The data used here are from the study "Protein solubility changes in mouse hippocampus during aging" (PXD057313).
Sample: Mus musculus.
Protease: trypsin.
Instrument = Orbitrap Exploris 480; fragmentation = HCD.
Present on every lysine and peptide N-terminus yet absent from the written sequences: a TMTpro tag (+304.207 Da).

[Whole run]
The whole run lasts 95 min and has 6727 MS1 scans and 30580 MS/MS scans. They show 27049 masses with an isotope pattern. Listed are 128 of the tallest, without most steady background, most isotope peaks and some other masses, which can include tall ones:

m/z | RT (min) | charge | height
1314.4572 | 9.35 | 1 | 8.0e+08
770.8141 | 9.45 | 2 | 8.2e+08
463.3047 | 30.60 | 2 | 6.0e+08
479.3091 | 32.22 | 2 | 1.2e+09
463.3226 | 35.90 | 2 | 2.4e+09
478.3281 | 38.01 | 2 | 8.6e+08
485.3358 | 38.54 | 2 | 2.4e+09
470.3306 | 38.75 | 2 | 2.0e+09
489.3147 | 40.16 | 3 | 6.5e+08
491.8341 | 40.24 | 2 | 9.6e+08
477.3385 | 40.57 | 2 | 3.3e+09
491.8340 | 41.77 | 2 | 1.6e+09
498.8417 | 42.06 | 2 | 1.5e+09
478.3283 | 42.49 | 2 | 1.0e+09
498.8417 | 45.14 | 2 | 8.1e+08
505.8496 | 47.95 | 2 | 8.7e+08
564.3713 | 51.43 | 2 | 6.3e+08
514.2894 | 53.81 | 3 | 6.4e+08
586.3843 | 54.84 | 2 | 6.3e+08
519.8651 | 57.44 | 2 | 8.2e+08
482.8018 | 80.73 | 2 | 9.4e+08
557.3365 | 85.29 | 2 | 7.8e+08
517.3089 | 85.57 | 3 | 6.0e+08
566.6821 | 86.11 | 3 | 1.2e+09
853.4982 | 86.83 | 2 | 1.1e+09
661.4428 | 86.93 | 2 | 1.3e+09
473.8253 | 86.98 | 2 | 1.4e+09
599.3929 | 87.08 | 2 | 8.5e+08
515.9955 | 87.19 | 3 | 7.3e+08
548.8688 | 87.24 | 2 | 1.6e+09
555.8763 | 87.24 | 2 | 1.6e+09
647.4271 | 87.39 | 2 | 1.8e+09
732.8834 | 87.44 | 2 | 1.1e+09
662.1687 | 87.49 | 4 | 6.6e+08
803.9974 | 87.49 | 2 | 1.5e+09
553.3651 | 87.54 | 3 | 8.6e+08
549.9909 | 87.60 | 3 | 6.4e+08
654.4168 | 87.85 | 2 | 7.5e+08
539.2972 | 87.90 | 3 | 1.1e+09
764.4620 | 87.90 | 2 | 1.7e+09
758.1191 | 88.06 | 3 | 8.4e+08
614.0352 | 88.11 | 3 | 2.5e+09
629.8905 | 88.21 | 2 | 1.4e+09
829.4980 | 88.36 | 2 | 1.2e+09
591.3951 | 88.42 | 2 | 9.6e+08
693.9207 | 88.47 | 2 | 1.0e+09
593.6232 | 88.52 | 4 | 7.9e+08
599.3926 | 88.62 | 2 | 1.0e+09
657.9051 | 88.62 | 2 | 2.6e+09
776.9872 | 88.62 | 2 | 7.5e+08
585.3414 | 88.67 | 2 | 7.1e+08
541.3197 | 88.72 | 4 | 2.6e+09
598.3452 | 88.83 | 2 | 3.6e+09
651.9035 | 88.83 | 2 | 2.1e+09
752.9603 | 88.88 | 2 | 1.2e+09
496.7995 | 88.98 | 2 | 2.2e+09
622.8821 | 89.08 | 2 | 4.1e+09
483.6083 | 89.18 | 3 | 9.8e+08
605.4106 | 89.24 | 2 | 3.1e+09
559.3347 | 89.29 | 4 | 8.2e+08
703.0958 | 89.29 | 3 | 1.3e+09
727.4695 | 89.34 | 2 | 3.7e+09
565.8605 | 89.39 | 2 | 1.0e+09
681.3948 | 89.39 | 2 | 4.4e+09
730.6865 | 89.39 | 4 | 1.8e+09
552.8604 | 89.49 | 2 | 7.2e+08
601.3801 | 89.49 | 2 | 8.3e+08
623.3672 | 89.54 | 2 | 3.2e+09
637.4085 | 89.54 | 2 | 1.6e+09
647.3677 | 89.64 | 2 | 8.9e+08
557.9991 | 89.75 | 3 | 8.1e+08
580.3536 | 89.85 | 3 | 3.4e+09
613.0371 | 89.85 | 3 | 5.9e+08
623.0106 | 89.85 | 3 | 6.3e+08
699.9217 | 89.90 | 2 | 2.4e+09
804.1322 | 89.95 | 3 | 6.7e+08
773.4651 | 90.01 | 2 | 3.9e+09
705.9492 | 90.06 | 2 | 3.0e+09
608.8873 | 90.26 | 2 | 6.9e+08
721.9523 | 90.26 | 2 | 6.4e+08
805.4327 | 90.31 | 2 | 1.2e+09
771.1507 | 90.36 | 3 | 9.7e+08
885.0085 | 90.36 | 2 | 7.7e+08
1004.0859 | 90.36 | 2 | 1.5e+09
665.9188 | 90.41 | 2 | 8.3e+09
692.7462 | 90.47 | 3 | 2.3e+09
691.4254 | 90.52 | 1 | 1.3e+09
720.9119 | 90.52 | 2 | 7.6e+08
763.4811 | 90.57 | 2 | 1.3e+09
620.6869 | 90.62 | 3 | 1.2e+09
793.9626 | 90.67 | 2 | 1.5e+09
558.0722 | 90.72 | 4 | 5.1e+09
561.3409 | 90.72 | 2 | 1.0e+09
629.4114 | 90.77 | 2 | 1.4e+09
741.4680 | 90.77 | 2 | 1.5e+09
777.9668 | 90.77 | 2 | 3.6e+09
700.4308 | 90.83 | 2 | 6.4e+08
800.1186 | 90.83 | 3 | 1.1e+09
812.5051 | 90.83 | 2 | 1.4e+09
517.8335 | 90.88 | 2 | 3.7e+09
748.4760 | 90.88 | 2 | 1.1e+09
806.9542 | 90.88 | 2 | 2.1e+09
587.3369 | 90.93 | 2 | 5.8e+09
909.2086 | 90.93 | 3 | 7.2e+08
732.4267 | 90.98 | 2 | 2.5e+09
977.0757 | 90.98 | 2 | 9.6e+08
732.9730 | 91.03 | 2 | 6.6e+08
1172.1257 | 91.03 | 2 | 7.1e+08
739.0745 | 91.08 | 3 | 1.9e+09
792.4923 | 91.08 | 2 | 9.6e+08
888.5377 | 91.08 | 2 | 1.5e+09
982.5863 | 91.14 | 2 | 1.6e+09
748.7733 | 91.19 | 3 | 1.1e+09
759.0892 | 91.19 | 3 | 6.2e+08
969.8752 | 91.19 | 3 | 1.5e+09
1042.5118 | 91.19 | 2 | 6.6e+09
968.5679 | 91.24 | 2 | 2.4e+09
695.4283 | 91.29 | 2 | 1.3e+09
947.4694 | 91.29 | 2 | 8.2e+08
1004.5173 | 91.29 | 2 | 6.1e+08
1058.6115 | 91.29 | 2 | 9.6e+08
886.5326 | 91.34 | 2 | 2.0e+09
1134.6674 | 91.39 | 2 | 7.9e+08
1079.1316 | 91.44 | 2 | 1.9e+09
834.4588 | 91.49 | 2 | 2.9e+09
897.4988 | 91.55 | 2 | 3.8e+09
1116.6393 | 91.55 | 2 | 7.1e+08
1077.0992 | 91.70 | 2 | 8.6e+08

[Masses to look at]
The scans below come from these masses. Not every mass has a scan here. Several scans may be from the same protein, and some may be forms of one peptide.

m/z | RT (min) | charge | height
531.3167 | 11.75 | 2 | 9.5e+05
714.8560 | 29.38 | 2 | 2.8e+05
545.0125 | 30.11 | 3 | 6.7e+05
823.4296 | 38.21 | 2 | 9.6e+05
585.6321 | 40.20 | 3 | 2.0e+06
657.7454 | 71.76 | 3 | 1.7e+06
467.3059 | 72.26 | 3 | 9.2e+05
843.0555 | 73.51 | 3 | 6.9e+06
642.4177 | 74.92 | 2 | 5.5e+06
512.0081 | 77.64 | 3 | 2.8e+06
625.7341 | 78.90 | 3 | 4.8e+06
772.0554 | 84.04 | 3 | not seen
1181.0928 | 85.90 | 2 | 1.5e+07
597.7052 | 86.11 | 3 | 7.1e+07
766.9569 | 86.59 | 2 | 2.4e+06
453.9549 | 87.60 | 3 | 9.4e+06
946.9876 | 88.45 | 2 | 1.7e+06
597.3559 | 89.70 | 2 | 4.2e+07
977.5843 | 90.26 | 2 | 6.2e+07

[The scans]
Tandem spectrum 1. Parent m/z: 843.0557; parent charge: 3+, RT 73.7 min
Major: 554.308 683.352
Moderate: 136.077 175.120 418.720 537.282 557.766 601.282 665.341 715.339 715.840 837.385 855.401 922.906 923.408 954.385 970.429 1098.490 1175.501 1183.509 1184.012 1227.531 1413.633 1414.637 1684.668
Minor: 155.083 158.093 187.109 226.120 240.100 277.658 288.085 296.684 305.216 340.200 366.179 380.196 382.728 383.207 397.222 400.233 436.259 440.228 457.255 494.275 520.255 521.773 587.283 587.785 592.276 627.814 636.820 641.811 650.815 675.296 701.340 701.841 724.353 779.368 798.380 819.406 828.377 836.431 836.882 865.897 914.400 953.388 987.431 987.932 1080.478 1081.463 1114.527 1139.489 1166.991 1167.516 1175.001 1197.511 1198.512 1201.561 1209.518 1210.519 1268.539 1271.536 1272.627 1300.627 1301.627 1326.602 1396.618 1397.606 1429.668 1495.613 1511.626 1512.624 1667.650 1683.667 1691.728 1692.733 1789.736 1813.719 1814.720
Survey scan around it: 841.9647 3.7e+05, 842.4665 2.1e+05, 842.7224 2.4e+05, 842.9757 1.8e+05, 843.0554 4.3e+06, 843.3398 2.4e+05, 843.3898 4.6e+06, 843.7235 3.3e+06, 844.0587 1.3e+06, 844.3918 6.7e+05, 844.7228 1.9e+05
Interpreted peaks: 554.308 -> y_5 | 683.352 -> y_6 | 855.401 -> y_8 | 557.766 -> b_6++ | 418.720 -> b_4++ | 837.385 -> p-NH3+++ | 1414.637 -> y_13 isotope | 537.282 -> y_5-NH3 | 923.408 -> b_13++ isotope | 1413.633 -> y_13 | 601.282 -> b_7++ | 175.120 -> y_1 | 970.429 -> y_9 | 715.840 -> b_9++ isotope | 715.339 -> b_9++ | 1098.490 -> y_10 | 1227.531 -> y_11 | 922.906 -> b_13++ | 665.341 -> y_6-H2O | 136.077 -> immonium Y | 383.207 -> y_3-NH3 | 987.932 -> b_14++ isotope | 819.406 -> b_4-NH3 | 836.882 -> b_11++ | 1114.527 -> b_6 | 457.255 -> y_4 | 1692.733 -> y_15 isotope | 1081.463 -> y_10-NH3 | 1691.728 -> y_15 | 380.196 -> int. PGPQ | 1201.561 -> b_7 | 650.815 -> b_8++ | 779.368 -> b_10++ | 1272.627 -> a_8 | 226.120 -> int. PQ | 836.431 -> b_4 | 400.233 -> y_3 | 277.658 -> y_5++ | 440.228 -> y_4-NH3 | 1511.626 -> y_14-NH3 | 987.431 -> b_14++ | 1429.668 -> b_9 | 592.276 -> b_7-H2O++ | 641.811 -> b_8-H2O++ | 1210.519 -> y_11-H2O isotope | 798.380 -> y_7 | 914.400 -> b_13-NH3++ | 1301.627 -> b_8 isotope | 1080.478 -> y_10-H2O | 288.085 -> int. DGD | 296.684 -> b_2++ | 155.083 -> int. PG | 1326.602 -> y_12 | 158.093 -> y_1-NH3 | 1209.518 -> y_11-H2O | 305.216 -> whole tag | 436.259 -> b_1 | 1300.627 -> b_8 | 1396.618 -> y_13-NH3 | 1789.736 -> y_16-NH3 | 187.109 -> int. SV
Top hit: MREDYDSVEQDGDEPGPQR
Posterior probability: 99%
Source protein: RNA-binding protein 8A (Rbm8a, Q9CWZ3)

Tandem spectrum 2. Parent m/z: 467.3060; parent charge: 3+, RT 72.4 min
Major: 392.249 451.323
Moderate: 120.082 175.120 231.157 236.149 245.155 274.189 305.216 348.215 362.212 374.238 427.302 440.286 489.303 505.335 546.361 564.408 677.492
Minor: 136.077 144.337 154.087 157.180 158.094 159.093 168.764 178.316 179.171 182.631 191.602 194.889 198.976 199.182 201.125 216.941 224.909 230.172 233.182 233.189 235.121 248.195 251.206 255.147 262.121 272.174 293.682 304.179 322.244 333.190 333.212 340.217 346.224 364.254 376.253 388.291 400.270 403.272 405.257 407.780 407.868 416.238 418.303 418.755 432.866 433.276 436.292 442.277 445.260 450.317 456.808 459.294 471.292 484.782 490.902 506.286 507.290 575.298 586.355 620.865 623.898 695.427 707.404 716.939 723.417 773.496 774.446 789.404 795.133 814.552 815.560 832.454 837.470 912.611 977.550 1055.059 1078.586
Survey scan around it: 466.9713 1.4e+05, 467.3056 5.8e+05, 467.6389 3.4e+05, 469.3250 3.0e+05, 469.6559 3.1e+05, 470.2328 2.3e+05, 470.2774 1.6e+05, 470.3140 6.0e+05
Interpreted peaks: 392.249 -> b_1 | 451.323 -> y_1 | 564.408 -> y_2 | 362.212 -> b_4++ | 305.216 -> whole tag | 677.492 -> y_3 | 489.303 -> b_2 | 471.292 -> b_2-H2O | 723.417 -> b_4 | 418.755 -> b_5++ | 445.260 -> int. PPHL | 407.780 -> y_4++ | 586.355 -> b_3 | 814.552 -> y_4 | 364.254 -> a_1
Top hit: SPPHLIK
Posterior probability: 80%
Competing matches: SPPHLLK (confidence 20%)
Source protein: Polypeptide N-acetylgalactosaminyltransferase 5 (Galnt5, Q8C102) (or a close relative)

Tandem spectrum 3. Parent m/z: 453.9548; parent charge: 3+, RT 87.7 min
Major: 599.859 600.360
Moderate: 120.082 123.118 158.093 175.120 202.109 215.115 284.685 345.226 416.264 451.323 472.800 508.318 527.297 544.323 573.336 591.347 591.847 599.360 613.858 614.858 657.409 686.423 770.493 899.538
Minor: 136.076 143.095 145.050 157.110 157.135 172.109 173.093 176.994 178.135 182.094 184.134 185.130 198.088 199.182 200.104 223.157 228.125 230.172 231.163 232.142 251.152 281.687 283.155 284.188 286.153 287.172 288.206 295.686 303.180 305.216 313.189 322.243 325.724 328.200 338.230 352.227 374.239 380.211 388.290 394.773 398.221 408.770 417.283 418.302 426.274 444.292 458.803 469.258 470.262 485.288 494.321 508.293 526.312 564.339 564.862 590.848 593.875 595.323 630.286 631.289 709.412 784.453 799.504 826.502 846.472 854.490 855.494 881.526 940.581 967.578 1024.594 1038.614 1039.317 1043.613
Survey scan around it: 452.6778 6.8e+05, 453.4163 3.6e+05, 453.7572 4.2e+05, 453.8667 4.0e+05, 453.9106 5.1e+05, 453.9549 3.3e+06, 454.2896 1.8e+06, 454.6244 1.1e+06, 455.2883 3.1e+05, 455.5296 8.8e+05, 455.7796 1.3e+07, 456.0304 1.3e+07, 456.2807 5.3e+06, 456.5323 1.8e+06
Interpreted peaks: 175.120 -> y_1 | 544.323 -> y_5 | 899.538 -> y_8 | 573.336 -> b_2-NH3 | 416.264 -> y_4 | 657.409 -> y_6 | 508.318 -> b_6++ | 158.093 -> y_1-NH3 | 472.800 -> b_5++ | 686.423 -> b_3-NH3 | 770.493 -> y_7 | 527.297 -> y_5-NH3 | 215.115 -> y_2-NH3 | 345.226 -> y_3 | 232.142 -> y_2 | 305.216 -> whole tag | 313.189 -> int. LQA | 328.200 -> y_3-NH3 | 295.686 -> b_2++ | 881.526 -> y_8-H2O | 564.862 -> b_7++ | 231.163 -> b_1++ | 799.504 -> b_4-NH3 | 287.172 -> b_2-NH3++ | 408.770 -> b_4++ | 157.110 -> y_1-H2O | 352.227 -> b_3++ | 426.274 -> int. LLQA
Top hit: RELLQAIGR
Posterior probability: 99%
Source protein: Coiled-coil domain-containing protein 177 (Ccdc177, Q3UHB8)

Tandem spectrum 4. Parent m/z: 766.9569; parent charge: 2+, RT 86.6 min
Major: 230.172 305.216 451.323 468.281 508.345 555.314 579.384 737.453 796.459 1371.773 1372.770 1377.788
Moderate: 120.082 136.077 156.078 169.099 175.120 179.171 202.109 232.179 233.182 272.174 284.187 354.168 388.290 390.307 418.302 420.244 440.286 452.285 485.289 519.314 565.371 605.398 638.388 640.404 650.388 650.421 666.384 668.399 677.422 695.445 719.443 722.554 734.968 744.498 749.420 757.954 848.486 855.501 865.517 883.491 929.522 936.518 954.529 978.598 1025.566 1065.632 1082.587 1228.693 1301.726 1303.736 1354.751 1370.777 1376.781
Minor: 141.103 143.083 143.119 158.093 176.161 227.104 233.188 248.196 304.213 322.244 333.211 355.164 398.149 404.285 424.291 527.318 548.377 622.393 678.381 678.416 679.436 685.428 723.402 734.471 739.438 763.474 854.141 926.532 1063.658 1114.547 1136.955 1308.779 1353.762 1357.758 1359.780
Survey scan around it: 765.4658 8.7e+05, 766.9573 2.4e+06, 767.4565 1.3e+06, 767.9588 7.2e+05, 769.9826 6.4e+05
Interpreted peaks: 451.323 -> y_1 | 305.216 -> whole tag | 796.459 -> b_4 | 508.345 -> y_2 | 468.281 -> b_1 | 555.314 -> b_2 | 737.453 -> y_5 | 579.384 -> y_3 | 883.491 -> b_5 | 668.399 -> b_3 | 954.529 -> b_6 | 650.421 -> y_4 | 1025.566 -> b_7 | 136.077 -> immonium Y | 440.286 -> a_1 | 1065.632 -> y_8 | 865.517 -> y_6 | 640.404 -> a_3 | 1082.587 -> b_8 | 978.598 -> y_7 | 719.443 -> y_5-H2O | 936.518 -> b_6-H2O | 848.486 -> y_6-NH3 | 855.501 -> a_5 | 757.954 -> p-H2O++ | 650.388 -> b_3-H2O | 527.318 -> a_2 | 926.532 -> a_6
Top hit: YSLQSAAGK
Posterior probability: 99%
Source protein: Sister chromatid cohesion protein PDS5 homolog B (Pds5b, Q4VA53)

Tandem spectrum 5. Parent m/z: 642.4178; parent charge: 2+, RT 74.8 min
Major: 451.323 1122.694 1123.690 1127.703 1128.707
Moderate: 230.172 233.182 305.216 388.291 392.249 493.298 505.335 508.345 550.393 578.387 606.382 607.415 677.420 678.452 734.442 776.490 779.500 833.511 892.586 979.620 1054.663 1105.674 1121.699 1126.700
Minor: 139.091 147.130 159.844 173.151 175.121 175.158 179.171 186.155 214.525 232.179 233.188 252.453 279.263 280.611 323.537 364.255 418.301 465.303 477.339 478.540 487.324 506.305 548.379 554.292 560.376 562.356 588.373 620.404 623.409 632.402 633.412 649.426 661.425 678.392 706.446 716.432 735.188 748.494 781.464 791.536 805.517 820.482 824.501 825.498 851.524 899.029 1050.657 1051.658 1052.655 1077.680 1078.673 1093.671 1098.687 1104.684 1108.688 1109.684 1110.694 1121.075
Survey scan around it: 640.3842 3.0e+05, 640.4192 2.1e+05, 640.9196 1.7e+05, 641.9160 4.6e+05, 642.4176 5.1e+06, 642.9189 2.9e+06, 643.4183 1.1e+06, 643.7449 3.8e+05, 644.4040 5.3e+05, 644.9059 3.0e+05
Interpreted peaks: 451.323 -> y_1 | 606.382 -> b_3 | 677.420 -> b_4 | 833.511 -> b_6 | 392.249 -> b_1 | 508.345 -> y_2 | 305.216 -> whole tag | 678.452 -> y_4 | 776.490 -> b_5 | 892.586 -> y_6 | 607.415 -> y_3 | 578.387 -> a_3 | 493.298 -> b_2 | 364.255 -> a_1 | 588.373 -> b_3-H2O | 805.517 -> a_6 | 661.425 -> y_4-NH3 | 791.536 -> y_5 | 748.494 -> a_5 | 633.412 -> p-H2O++ | 649.426 -> a_4 | 465.303 -> a_2
Top hit: STLAVGK
Posterior probability: 99%
Source protein: Transmembrane protein 132B (Tmem132b, F7BAB2)

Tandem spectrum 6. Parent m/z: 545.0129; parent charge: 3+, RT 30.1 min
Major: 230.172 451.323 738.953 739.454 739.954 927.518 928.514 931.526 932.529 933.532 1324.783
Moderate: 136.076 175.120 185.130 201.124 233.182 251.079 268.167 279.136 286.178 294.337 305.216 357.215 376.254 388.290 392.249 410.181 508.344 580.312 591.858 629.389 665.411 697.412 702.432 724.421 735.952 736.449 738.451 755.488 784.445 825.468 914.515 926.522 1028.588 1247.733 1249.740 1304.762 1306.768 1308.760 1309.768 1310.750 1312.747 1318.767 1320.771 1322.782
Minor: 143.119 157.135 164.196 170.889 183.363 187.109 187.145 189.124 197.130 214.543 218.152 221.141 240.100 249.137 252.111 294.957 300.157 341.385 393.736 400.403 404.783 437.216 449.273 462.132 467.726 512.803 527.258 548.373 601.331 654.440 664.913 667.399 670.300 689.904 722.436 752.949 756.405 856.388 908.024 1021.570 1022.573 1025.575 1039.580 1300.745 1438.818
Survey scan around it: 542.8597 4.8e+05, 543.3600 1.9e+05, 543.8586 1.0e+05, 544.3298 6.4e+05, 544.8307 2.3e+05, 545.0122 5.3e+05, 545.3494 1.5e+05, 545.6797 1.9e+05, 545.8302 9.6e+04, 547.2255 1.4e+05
Interpreted peaks: 451.323 -> y_1 | 305.216 -> whole tag | 825.468 -> y_5 | 591.858 -> b_6++ | 724.421 -> y_4 | 376.254 -> b_1 | 629.389 -> y_6++ | 404.783 -> b_2++ | 667.399 -> y_3
Top hit: AKTGTDK
Posterior probability: 90%
Source protein: Coactosin-like protein (Cotl1, Q9CQI6)

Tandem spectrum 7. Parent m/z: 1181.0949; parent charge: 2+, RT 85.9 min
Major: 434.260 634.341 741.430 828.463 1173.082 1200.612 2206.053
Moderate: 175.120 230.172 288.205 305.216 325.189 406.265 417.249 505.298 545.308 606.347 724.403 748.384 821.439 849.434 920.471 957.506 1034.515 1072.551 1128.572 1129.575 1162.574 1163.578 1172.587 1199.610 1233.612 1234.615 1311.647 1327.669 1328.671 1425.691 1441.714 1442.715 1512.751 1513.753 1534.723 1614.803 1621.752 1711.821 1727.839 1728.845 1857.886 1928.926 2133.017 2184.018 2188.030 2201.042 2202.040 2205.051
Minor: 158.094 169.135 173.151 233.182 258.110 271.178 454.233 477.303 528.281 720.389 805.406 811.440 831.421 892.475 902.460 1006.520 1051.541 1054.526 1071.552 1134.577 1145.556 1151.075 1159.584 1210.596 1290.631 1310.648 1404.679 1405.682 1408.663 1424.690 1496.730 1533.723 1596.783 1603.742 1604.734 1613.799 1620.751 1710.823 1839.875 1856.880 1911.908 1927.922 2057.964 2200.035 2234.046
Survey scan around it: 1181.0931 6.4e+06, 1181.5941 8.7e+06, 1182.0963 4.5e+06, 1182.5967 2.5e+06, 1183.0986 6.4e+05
Interpreted peaks: 434.260 -> b_1 | 828.463 -> y_7 | 634.341 -> b_3 | 741.430 -> y_6 | 175.120 -> y_1 | 288.205 -> y_2 | 1129.575 -> y_10 isotope | 1128.572 -> y_10 | 748.384 -> b_4 | 505.298 -> b_2 | 849.434 -> b_5 | 920.471 -> b_6 | 1199.610 -> y_11 | 1163.578 -> b_8 isotope | 1034.515 -> b_7 | 1162.574 -> b_8 | 1172.587 -> p-NH3++ | 1441.714 -> y_13 | 406.265 -> a_1 | 1512.751 -> y_14 | 1234.615 -> b_9 isotope | 305.216 -> whole tag | 545.308 -> y_4 | 1233.612 -> b_9 | 606.347 -> a_3 | 1534.723 -> b_12 isotope | 1327.669 -> y_12 | 724.403 -> y_6-NH3 | 417.249 -> y_3 | 1311.647 -> y_12-NH3 isotope | 1727.839 -> y_16 | 821.439 -> a_5 | 957.506 -> y_8 | 325.189 -> int. PVQ | 1071.552 -> y_9 | 1613.799 -> y_15 | 454.233 -> int. PVQE | 1927.922 -> y_18 | 1310.648 -> y_12-NH3 | 1533.723 -> b_12 | 477.303 -> a_2 | 528.281 -> y_4-NH3 | 1054.526 -> y_9-NH3 | 1405.682 -> b_11 isotope | 1290.631 -> b_10 | 902.460 -> b_6-H2O | 720.389 -> a_4 | 1145.556 -> b_8-NH3 | 271.178 -> y_2-NH3 | 158.094 -> y_1-NH3 | 831.421 -> b_5-H2O | 1134.577 -> a_8 | 1424.690 -> y_13-NH3 | 1856.880 -> y_17 | 1620.751 -> b_13 | 1006.520 -> a_7 | 1839.875 -> y_17-NH3 | 1404.679 -> b_11 | 811.440 -> y_7-NH3 | 892.475 -> a_6 | 1710.823 -> y_16-NH3 | 1596.783 -> y_15-NH3 | 258.110 -> int. QE
Top hit: EAENTANQAGNESPVQELR
Posterior probability: 99%
Source protein: WD repeat-containing protein 44 (Wdr44, Q6NVE8)

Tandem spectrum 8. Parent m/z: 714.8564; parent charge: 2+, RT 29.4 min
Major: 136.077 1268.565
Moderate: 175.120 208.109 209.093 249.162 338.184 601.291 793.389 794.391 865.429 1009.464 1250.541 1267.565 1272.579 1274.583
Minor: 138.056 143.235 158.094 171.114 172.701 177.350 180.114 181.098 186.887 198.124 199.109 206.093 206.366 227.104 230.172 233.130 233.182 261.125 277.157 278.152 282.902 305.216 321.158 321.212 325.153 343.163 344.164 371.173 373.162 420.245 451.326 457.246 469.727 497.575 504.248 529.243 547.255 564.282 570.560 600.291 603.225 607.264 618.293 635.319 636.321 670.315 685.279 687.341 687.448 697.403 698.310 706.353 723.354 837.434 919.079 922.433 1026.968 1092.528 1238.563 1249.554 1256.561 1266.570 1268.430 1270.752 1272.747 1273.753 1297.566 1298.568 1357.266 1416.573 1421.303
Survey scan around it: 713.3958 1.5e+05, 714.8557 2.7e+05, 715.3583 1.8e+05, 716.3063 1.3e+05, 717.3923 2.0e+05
Interpreted peaks: 136.077 -> immonium Y | 1009.464 -> y_9 | 338.184 -> y_2 | 175.120 -> y_1 | 794.391 -> b_5 | 865.429 -> b_6 | 209.093 -> int. PE-H2O | 793.389 -> y_7 | 547.255 -> y_4-NH3 | 564.282 -> y_4 | 723.354 -> b_4 | 227.104 -> int. PE | 420.245 -> b_1 | 636.321 -> b_3 | 321.158 -> y_2-NH3 | 922.433 -> y_8 | 706.353 -> y_6 | 635.319 -> y_5 | 305.216 -> whole tag | 199.109 -> int. PE-CO | 618.293 -> y_5-NH3 | 158.094 -> y_1-NH3 | 837.434 -> a_6
Top hit: DSESAAPEYR
Posterior probability: 99%
Source protein: Cytoplasmic dynein 2 intermediate chain 1 (Dync2i1, Q8C761)

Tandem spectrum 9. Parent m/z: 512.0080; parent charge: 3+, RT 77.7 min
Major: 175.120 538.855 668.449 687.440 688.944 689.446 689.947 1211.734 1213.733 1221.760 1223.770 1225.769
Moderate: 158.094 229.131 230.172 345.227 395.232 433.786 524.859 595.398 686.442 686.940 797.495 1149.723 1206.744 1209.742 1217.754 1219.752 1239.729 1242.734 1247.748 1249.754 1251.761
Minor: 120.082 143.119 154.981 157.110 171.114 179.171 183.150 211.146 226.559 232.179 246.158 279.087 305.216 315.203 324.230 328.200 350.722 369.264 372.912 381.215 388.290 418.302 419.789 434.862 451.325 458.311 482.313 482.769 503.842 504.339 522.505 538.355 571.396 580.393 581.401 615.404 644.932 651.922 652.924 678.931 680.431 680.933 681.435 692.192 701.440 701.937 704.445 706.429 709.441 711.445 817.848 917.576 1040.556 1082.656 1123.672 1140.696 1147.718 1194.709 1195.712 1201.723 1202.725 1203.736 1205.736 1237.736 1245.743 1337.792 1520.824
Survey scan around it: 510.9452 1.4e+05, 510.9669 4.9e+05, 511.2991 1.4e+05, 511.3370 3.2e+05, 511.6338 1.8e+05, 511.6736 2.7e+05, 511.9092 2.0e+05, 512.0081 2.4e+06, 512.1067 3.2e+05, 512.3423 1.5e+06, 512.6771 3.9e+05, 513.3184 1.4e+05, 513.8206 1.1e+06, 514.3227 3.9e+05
Interpreted peaks: 668.449 -> y_6 | 175.120 -> y_1 | 538.855 -> b_4++ | 595.398 -> b_5++ | 433.786 -> b_2++ | 797.495 -> y_7 | 345.227 -> y_3 | 229.131 -> y_2-NH3 | 158.094 -> y_1-NH3 | 305.216 -> whole tag | 482.313 -> b_3++ | 246.158 -> y_2 | 324.230 -> int. PLI | 644.932 -> b_6++ | 369.264 -> b_1++ | 458.311 -> y_4 | 571.396 -> y_5 | 328.200 -> y_3-NH3 | 157.110 -> y_1-H2O
Top hit: KEPLIVAR
Posterior probability: 99%
Source protein: Probable cysteine--tRNA ligase, mitochondrial (Cars2, Q8BYM8)

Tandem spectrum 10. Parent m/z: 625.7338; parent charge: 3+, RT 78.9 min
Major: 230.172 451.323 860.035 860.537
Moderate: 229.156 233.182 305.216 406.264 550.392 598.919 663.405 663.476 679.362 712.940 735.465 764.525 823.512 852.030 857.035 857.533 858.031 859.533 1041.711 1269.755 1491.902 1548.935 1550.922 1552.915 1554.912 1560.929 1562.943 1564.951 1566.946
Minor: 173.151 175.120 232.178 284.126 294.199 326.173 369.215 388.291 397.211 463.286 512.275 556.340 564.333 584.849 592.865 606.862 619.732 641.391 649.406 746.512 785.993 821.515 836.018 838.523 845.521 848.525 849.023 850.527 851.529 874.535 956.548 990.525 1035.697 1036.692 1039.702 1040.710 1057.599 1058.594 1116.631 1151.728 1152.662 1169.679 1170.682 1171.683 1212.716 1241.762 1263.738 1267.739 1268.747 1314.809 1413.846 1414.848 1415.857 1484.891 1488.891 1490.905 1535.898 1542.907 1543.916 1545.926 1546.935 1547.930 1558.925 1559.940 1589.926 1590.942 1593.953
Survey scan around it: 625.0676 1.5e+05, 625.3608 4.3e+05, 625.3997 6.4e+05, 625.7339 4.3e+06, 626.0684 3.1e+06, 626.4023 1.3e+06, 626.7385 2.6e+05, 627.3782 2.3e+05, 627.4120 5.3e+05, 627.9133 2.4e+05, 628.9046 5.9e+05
Interpreted peaks: 451.323 -> y_1 | 679.362 -> b_4 | 550.392 -> y_2 | 598.919 -> y_5++ | 305.216 -> whole tag | 764.525 -> y_4 | 663.405 -> b_7++ | 712.940 -> b_8++ | 663.476 -> y_3 | 406.264 -> b_1 | 735.465 -> y_8++ | 606.862 -> b_6++ | 619.732 -> p-H2O+++ | 746.512 -> y_4-H2O | 1212.716 -> b_6 | 463.286 -> b_2 | 564.333 -> b_3 | 556.340 -> b_5++
Top hit: TGTDKTLVK
Posterior probability: 99%
Source protein: Coactosin-like protein (Cotl1, Q9CQI6)

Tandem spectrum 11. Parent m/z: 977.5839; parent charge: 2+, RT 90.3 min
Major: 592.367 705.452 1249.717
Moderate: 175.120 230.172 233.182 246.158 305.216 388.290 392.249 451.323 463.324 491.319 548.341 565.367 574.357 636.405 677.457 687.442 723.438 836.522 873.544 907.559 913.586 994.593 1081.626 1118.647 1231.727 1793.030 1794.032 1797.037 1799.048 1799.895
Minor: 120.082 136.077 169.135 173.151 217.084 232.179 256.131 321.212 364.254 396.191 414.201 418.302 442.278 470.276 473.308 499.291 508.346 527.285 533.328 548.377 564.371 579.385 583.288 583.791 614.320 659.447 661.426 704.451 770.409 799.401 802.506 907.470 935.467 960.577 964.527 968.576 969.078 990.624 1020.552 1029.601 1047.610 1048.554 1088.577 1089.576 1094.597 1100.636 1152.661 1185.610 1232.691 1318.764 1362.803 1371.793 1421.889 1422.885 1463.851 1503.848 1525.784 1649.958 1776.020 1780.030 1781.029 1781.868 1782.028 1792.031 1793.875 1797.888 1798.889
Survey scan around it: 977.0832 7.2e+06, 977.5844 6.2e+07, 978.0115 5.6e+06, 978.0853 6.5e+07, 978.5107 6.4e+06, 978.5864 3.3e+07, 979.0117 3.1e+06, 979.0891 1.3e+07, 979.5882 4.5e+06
Interpreted peaks: 592.367 -> b_3 | 705.452 -> b_4 | 1249.717 -> y_10 | 723.438 -> y_4 | 392.249 -> b_1 | 451.323 -> y_1 | 491.319 -> b_2 | 565.367 -> y_2 | 305.216 -> whole tag | 636.405 -> y_3 | 687.442 -> b_4-H2O | 677.457 -> a_4 | 836.522 -> y_5 | 574.357 -> b_3-H2O | 1081.626 -> y_8 | 548.341 -> y_2-NH3 | 1231.727 -> b_10 | 1118.647 -> b_9 | 907.559 -> y_6 | 994.593 -> y_7 | 463.324 -> a_2 | 873.544 -> b_6 | 960.577 -> b_7 | 1362.803 -> y_11 | 1232.691 -> y_10-NH3 | 1047.610 -> b_8 | 1463.851 -> y_12 | 564.371 -> a_3 | 364.254 -> a_1 | 473.308 -> b_2-H2O | 1318.764 -> b_11 | 1152.661 -> y_9 | 969.078 -> p-NH3++ | 1100.636 -> b_9-H2O | 414.201 -> int. PASSA | 1503.848 -> b_13 | 527.285 -> int. PASSAL | 1029.601 -> b_8-H2O | 256.131 -> int. PAS | 968.576 -> p-H2O++ | 802.506 -> b_5 | 1371.793 -> b_12-H2O
Top hit: SVTLPASSALSANK
Posterior probability: 99%
Source protein: Metabotropic glycine receptor (Gpr158, Q8C419)

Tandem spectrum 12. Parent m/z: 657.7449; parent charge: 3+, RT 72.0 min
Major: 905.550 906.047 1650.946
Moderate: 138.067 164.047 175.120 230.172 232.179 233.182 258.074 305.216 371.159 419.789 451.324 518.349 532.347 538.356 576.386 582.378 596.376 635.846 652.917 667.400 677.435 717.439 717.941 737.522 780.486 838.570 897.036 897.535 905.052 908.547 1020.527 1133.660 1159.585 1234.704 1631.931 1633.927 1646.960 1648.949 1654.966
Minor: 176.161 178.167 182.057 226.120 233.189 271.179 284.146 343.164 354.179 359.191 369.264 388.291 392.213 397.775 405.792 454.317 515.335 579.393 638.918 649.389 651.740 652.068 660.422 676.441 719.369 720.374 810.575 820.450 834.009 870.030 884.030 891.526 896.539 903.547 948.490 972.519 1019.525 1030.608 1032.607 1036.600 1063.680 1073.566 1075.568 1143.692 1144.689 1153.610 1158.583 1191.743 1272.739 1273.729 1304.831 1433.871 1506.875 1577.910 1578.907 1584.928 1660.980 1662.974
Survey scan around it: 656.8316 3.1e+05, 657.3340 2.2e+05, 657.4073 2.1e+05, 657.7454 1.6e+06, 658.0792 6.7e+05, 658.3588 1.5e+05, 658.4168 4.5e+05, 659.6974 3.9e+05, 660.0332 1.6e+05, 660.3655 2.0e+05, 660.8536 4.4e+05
Interpreted peaks: 538.356 -> y_2 | 1133.660 -> y_7 | 667.400 -> y_3 | 596.376 -> b_5++ | 780.486 -> y_4 | 908.547 -> y_5 | 451.324 -> y_1 | 532.347 -> b_4++ | 305.216 -> whole tag | 419.789 -> b_2++ | 737.522 -> b_1 | 1234.704 -> y_8 | 717.941 -> b_7++ isotope | 652.917 -> b_6++ | 717.439 -> b_7++ | 838.570 -> b_2 | 652.068 -> p-NH3+++ | 369.264 -> b_1++ | 354.179 -> int. PQQ | 649.389 -> y_3-H2O | 891.526 -> y_5-NH3 | 1433.871 -> b_7 | 810.575 -> a_2 | 1063.680 -> b_4 | 651.740 -> p-H2O+++ | 1304.831 -> b_6 | 1036.600 -> y_6 | 1191.743 -> b_5
Top hit: KTPQQLESK
Posterior probability: 99%
Source protein: Eukaryotic translation initiation factor 5B (Eif5b, Q05D44)

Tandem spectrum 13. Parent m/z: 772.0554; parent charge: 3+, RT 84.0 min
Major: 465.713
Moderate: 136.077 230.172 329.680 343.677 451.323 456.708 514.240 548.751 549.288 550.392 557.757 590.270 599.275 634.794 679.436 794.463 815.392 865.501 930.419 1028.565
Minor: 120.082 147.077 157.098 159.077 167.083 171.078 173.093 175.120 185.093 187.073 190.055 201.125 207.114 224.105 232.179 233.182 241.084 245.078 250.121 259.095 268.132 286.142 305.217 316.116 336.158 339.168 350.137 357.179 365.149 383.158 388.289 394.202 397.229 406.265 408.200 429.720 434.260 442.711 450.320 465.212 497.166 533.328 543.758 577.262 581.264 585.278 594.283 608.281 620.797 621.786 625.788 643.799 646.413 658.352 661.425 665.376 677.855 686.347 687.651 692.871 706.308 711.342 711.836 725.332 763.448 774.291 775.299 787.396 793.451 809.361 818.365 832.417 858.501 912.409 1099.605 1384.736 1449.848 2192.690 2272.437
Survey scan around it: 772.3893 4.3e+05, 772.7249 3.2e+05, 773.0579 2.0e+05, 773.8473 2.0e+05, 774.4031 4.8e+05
Interpreted peaks: 465.713 -> b_5++ | 451.323 -> y_1 | 930.419 -> b_5 | 599.275 -> b_8-H2O++ | 794.463 -> y_4 | 634.794 -> b_9-H2O++ | 865.501 -> y_5 | 549.288 -> b_2 | 550.392 -> y_2 | 815.392 -> b_4 | 514.240 -> b_6++ | 1028.565 -> y_6 | 679.436 -> y_3 | 548.751 -> b_7-H2O++ | 343.677 -> b_3++ | 136.077 -> immonium Y | 456.708 -> b_5-H2O++ | 557.757 -> b_7++ | 686.347 -> b_3 | 643.799 -> b_9++ | 408.200 -> b_4++ | 661.425 -> y_3-H2O | 608.281 -> b_8++ | 268.132 -> int. PST-H2O | 357.179 -> int. PSTA | 1099.605 -> y_7 | 434.260 -> b_1 | 1384.736 -> y_10 | 350.137 -> int. YAD | 185.093 -> int. PS | 286.142 -> int. PST | 818.365 -> b_12++ | 159.077 -> int. AD-CO | 157.098 -> int. PS-CO | 912.409 -> b_5-H2O | 305.217 -> whole tag | 658.352 -> a_3 | 725.332 -> b_10++ | 316.116 -> int. ADE | 167.083 -> int. PS-H2O | 173.093 -> int. TA | 187.073 -> int. AD | 497.166 -> int. DHED | 787.396 -> a_4 | 245.078 -> int. ED | 809.361 -> b_12-H2O++ | 692.871 -> y_10++ | 336.158 -> int. TAY | 406.265 -> a_1
Top hit: EDHEDPSTAYADEVK
Posterior probability: 99%
Source protein: Ethanolamine-phosphate phospho-lyase (Etnppl, Q8BWU8)

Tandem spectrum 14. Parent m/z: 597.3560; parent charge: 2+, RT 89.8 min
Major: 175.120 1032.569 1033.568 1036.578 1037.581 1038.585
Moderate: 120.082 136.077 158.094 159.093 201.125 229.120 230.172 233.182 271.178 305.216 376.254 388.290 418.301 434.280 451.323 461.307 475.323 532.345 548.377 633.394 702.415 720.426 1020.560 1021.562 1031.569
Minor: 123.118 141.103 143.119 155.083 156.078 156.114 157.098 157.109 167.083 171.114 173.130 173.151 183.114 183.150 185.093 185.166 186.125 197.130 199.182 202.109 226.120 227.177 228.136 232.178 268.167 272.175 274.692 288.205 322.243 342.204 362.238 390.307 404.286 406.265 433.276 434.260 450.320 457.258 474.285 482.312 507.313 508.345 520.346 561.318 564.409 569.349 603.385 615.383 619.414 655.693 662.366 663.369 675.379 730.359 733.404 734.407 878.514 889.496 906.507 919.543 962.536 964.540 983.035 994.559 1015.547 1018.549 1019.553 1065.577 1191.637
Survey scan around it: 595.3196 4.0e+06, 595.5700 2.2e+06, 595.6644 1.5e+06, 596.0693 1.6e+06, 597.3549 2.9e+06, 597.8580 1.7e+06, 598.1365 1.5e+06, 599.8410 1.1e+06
Interpreted peaks: 175.120 -> y_1 | 159.093 -> immonium W | 305.216 -> whole tag | 720.426 -> b_5 | 158.094 -> y_1-NH3 | 702.415 -> b_5-H2O | 271.178 -> y_2-NH3 | 633.394 -> b_4 | 532.345 -> b_3 | 461.307 -> b_2 | 878.514 -> a_6 | 906.507 -> b_6 | 288.205 -> y_2 | 457.258 -> y_3-NH3 | 362.238 -> b_1 | 615.383 -> b_4-H2O | 561.318 -> y_4 | 474.285 -> y_3 | 157.109 -> y_1-H2O | 733.404 -> y_6 | 662.366 -> y_5
Top hit: GVATSWLR
Posterior probability: 99%
Source protein: NADPH--cytochrome P450 reductase (Por, P37040)

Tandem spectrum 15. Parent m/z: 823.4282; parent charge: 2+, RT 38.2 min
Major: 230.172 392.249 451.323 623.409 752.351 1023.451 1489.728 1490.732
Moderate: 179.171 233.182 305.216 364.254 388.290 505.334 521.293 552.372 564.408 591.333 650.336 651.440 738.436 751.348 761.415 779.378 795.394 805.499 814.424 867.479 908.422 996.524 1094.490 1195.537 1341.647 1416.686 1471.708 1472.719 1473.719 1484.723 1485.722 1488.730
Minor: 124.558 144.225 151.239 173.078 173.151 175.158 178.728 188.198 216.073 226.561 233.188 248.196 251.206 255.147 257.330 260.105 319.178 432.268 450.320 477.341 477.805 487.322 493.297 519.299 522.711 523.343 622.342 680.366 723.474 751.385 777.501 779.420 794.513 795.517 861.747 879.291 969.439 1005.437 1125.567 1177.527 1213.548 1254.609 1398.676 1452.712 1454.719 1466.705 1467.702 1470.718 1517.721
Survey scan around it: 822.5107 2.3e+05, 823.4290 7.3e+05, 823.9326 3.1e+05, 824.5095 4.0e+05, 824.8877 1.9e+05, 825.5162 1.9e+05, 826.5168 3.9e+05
Interpreted peaks: 451.323 -> y_1 | 1023.451 -> b_6 | 392.249 -> b_1 | 623.409 -> y_3 | 305.216 -> whole tag | 552.372 -> y_2 | 1094.490 -> b_7 | 779.378 -> b_4 | 521.293 -> b_2 | 1195.537 -> b_8 | 650.336 -> b_3 | 908.422 -> b_5 | 738.436 -> y_4 | 867.479 -> y_5 | 814.424 -> p-H2O++ | 996.524 -> y_6 | 364.254 -> a_1 | 1177.527 -> b_8-H2O | 622.342 -> a_3 | 1125.567 -> y_7 | 751.385 -> a_4 | 1254.609 -> y_8 | 1005.437 -> b_6-H2O | 493.297 -> a_2
Top hit: SEEEEDATK
Posterior probability: 99%
Source protein: RNA 3'-terminal phosphate cyclase (RtcA, Q9D7H3)

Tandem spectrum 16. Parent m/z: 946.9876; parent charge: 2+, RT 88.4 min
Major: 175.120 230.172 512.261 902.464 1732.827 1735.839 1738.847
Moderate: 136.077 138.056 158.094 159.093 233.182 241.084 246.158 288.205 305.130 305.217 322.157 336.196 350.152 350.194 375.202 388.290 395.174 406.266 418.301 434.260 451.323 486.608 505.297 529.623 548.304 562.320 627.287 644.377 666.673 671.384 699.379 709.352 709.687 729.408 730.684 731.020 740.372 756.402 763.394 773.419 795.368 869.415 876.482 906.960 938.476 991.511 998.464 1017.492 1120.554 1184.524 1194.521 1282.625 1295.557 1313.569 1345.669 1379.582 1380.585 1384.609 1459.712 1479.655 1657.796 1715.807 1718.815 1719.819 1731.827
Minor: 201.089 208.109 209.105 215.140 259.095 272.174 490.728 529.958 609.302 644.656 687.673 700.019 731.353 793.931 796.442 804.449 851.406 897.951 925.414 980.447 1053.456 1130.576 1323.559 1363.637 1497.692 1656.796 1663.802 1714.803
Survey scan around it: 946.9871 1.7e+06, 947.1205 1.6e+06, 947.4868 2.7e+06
Interpreted peaks: 902.464 -> y_7 | 175.120 -> y_1 | 434.260 -> b_1 | 305.217 -> whole tag | 288.205 -> y_2 | 1459.712 -> y_12 | 938.476 -> p-NH3++ | 644.377 -> y_5 | 991.511 -> b_6 | 773.419 -> y_6 | 763.394 -> b_4 | 158.094 -> y_1-NH3 | 876.482 -> b_5 | 1345.669 -> y_11 | 406.266 -> a_1 | 1120.554 -> b_7 | 548.304 -> b_2 | 1017.492 -> y_8 | 1130.576 -> y_9 | 1363.637 -> b_9
Top hit: ENSQLDEENLELR
Posterior probability: 99%
Source protein: Girdin (Ccdc88a, Q5SNZ0)

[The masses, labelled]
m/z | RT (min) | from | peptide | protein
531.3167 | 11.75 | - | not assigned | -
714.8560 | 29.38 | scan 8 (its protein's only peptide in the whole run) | DSESAAPEYR | Dync2i1 (rests on one peptide)
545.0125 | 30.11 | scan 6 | AKTGTDK | Cotl1
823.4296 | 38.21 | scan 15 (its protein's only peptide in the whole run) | SEEEEDATK | RtcA (rests on one peptide)
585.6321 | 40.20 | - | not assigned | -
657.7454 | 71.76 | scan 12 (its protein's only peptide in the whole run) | KTPQQLESK | Eif5b (rests on one peptide)
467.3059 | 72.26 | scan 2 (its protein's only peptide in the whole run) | SPPHLIK (I or L uncertain) | Galnt5 (or a close relative) (rests on one peptide)
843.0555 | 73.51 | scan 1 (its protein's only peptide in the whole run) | MREDYDSVEQDGDEPGPQR | Rbm8a (rests on one peptide)
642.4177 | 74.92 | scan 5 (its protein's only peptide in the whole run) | STLAVGK | Tmem132b (rests on one peptide)
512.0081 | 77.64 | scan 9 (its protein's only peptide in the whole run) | KEPLIVAR | Cars2 (rests on one peptide)
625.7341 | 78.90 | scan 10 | TGTDKTLVK | Cotl1
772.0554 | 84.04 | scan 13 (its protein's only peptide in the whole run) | EDHEDPSTAYADEVK | Etnppl (rests on one peptide)
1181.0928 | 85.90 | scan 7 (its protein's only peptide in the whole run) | EAENTANQAGNESPVQELR | Wdr44 (rests on one peptide)
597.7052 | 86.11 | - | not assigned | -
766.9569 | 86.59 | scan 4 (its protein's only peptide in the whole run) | YSLQSAAGK | Pds5b (rests on one peptide)
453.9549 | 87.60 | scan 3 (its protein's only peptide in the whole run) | RELLQAIGR | Ccdc177 (rests on one peptide)
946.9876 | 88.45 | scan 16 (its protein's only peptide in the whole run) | ENSQLDEENLELR | Ccdc88a (rests on one peptide)
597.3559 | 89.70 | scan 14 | GVATSWLR | Por
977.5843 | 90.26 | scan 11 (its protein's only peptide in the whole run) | SVTLPASSALSANK | Gpr158 (rests on one peptide)

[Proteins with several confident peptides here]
- Scans 6 and 10: 2 peptides of Coactosin-like protein (Cotl1, Q9CQI6). These scans cover residues 92-102 of its 142 residues.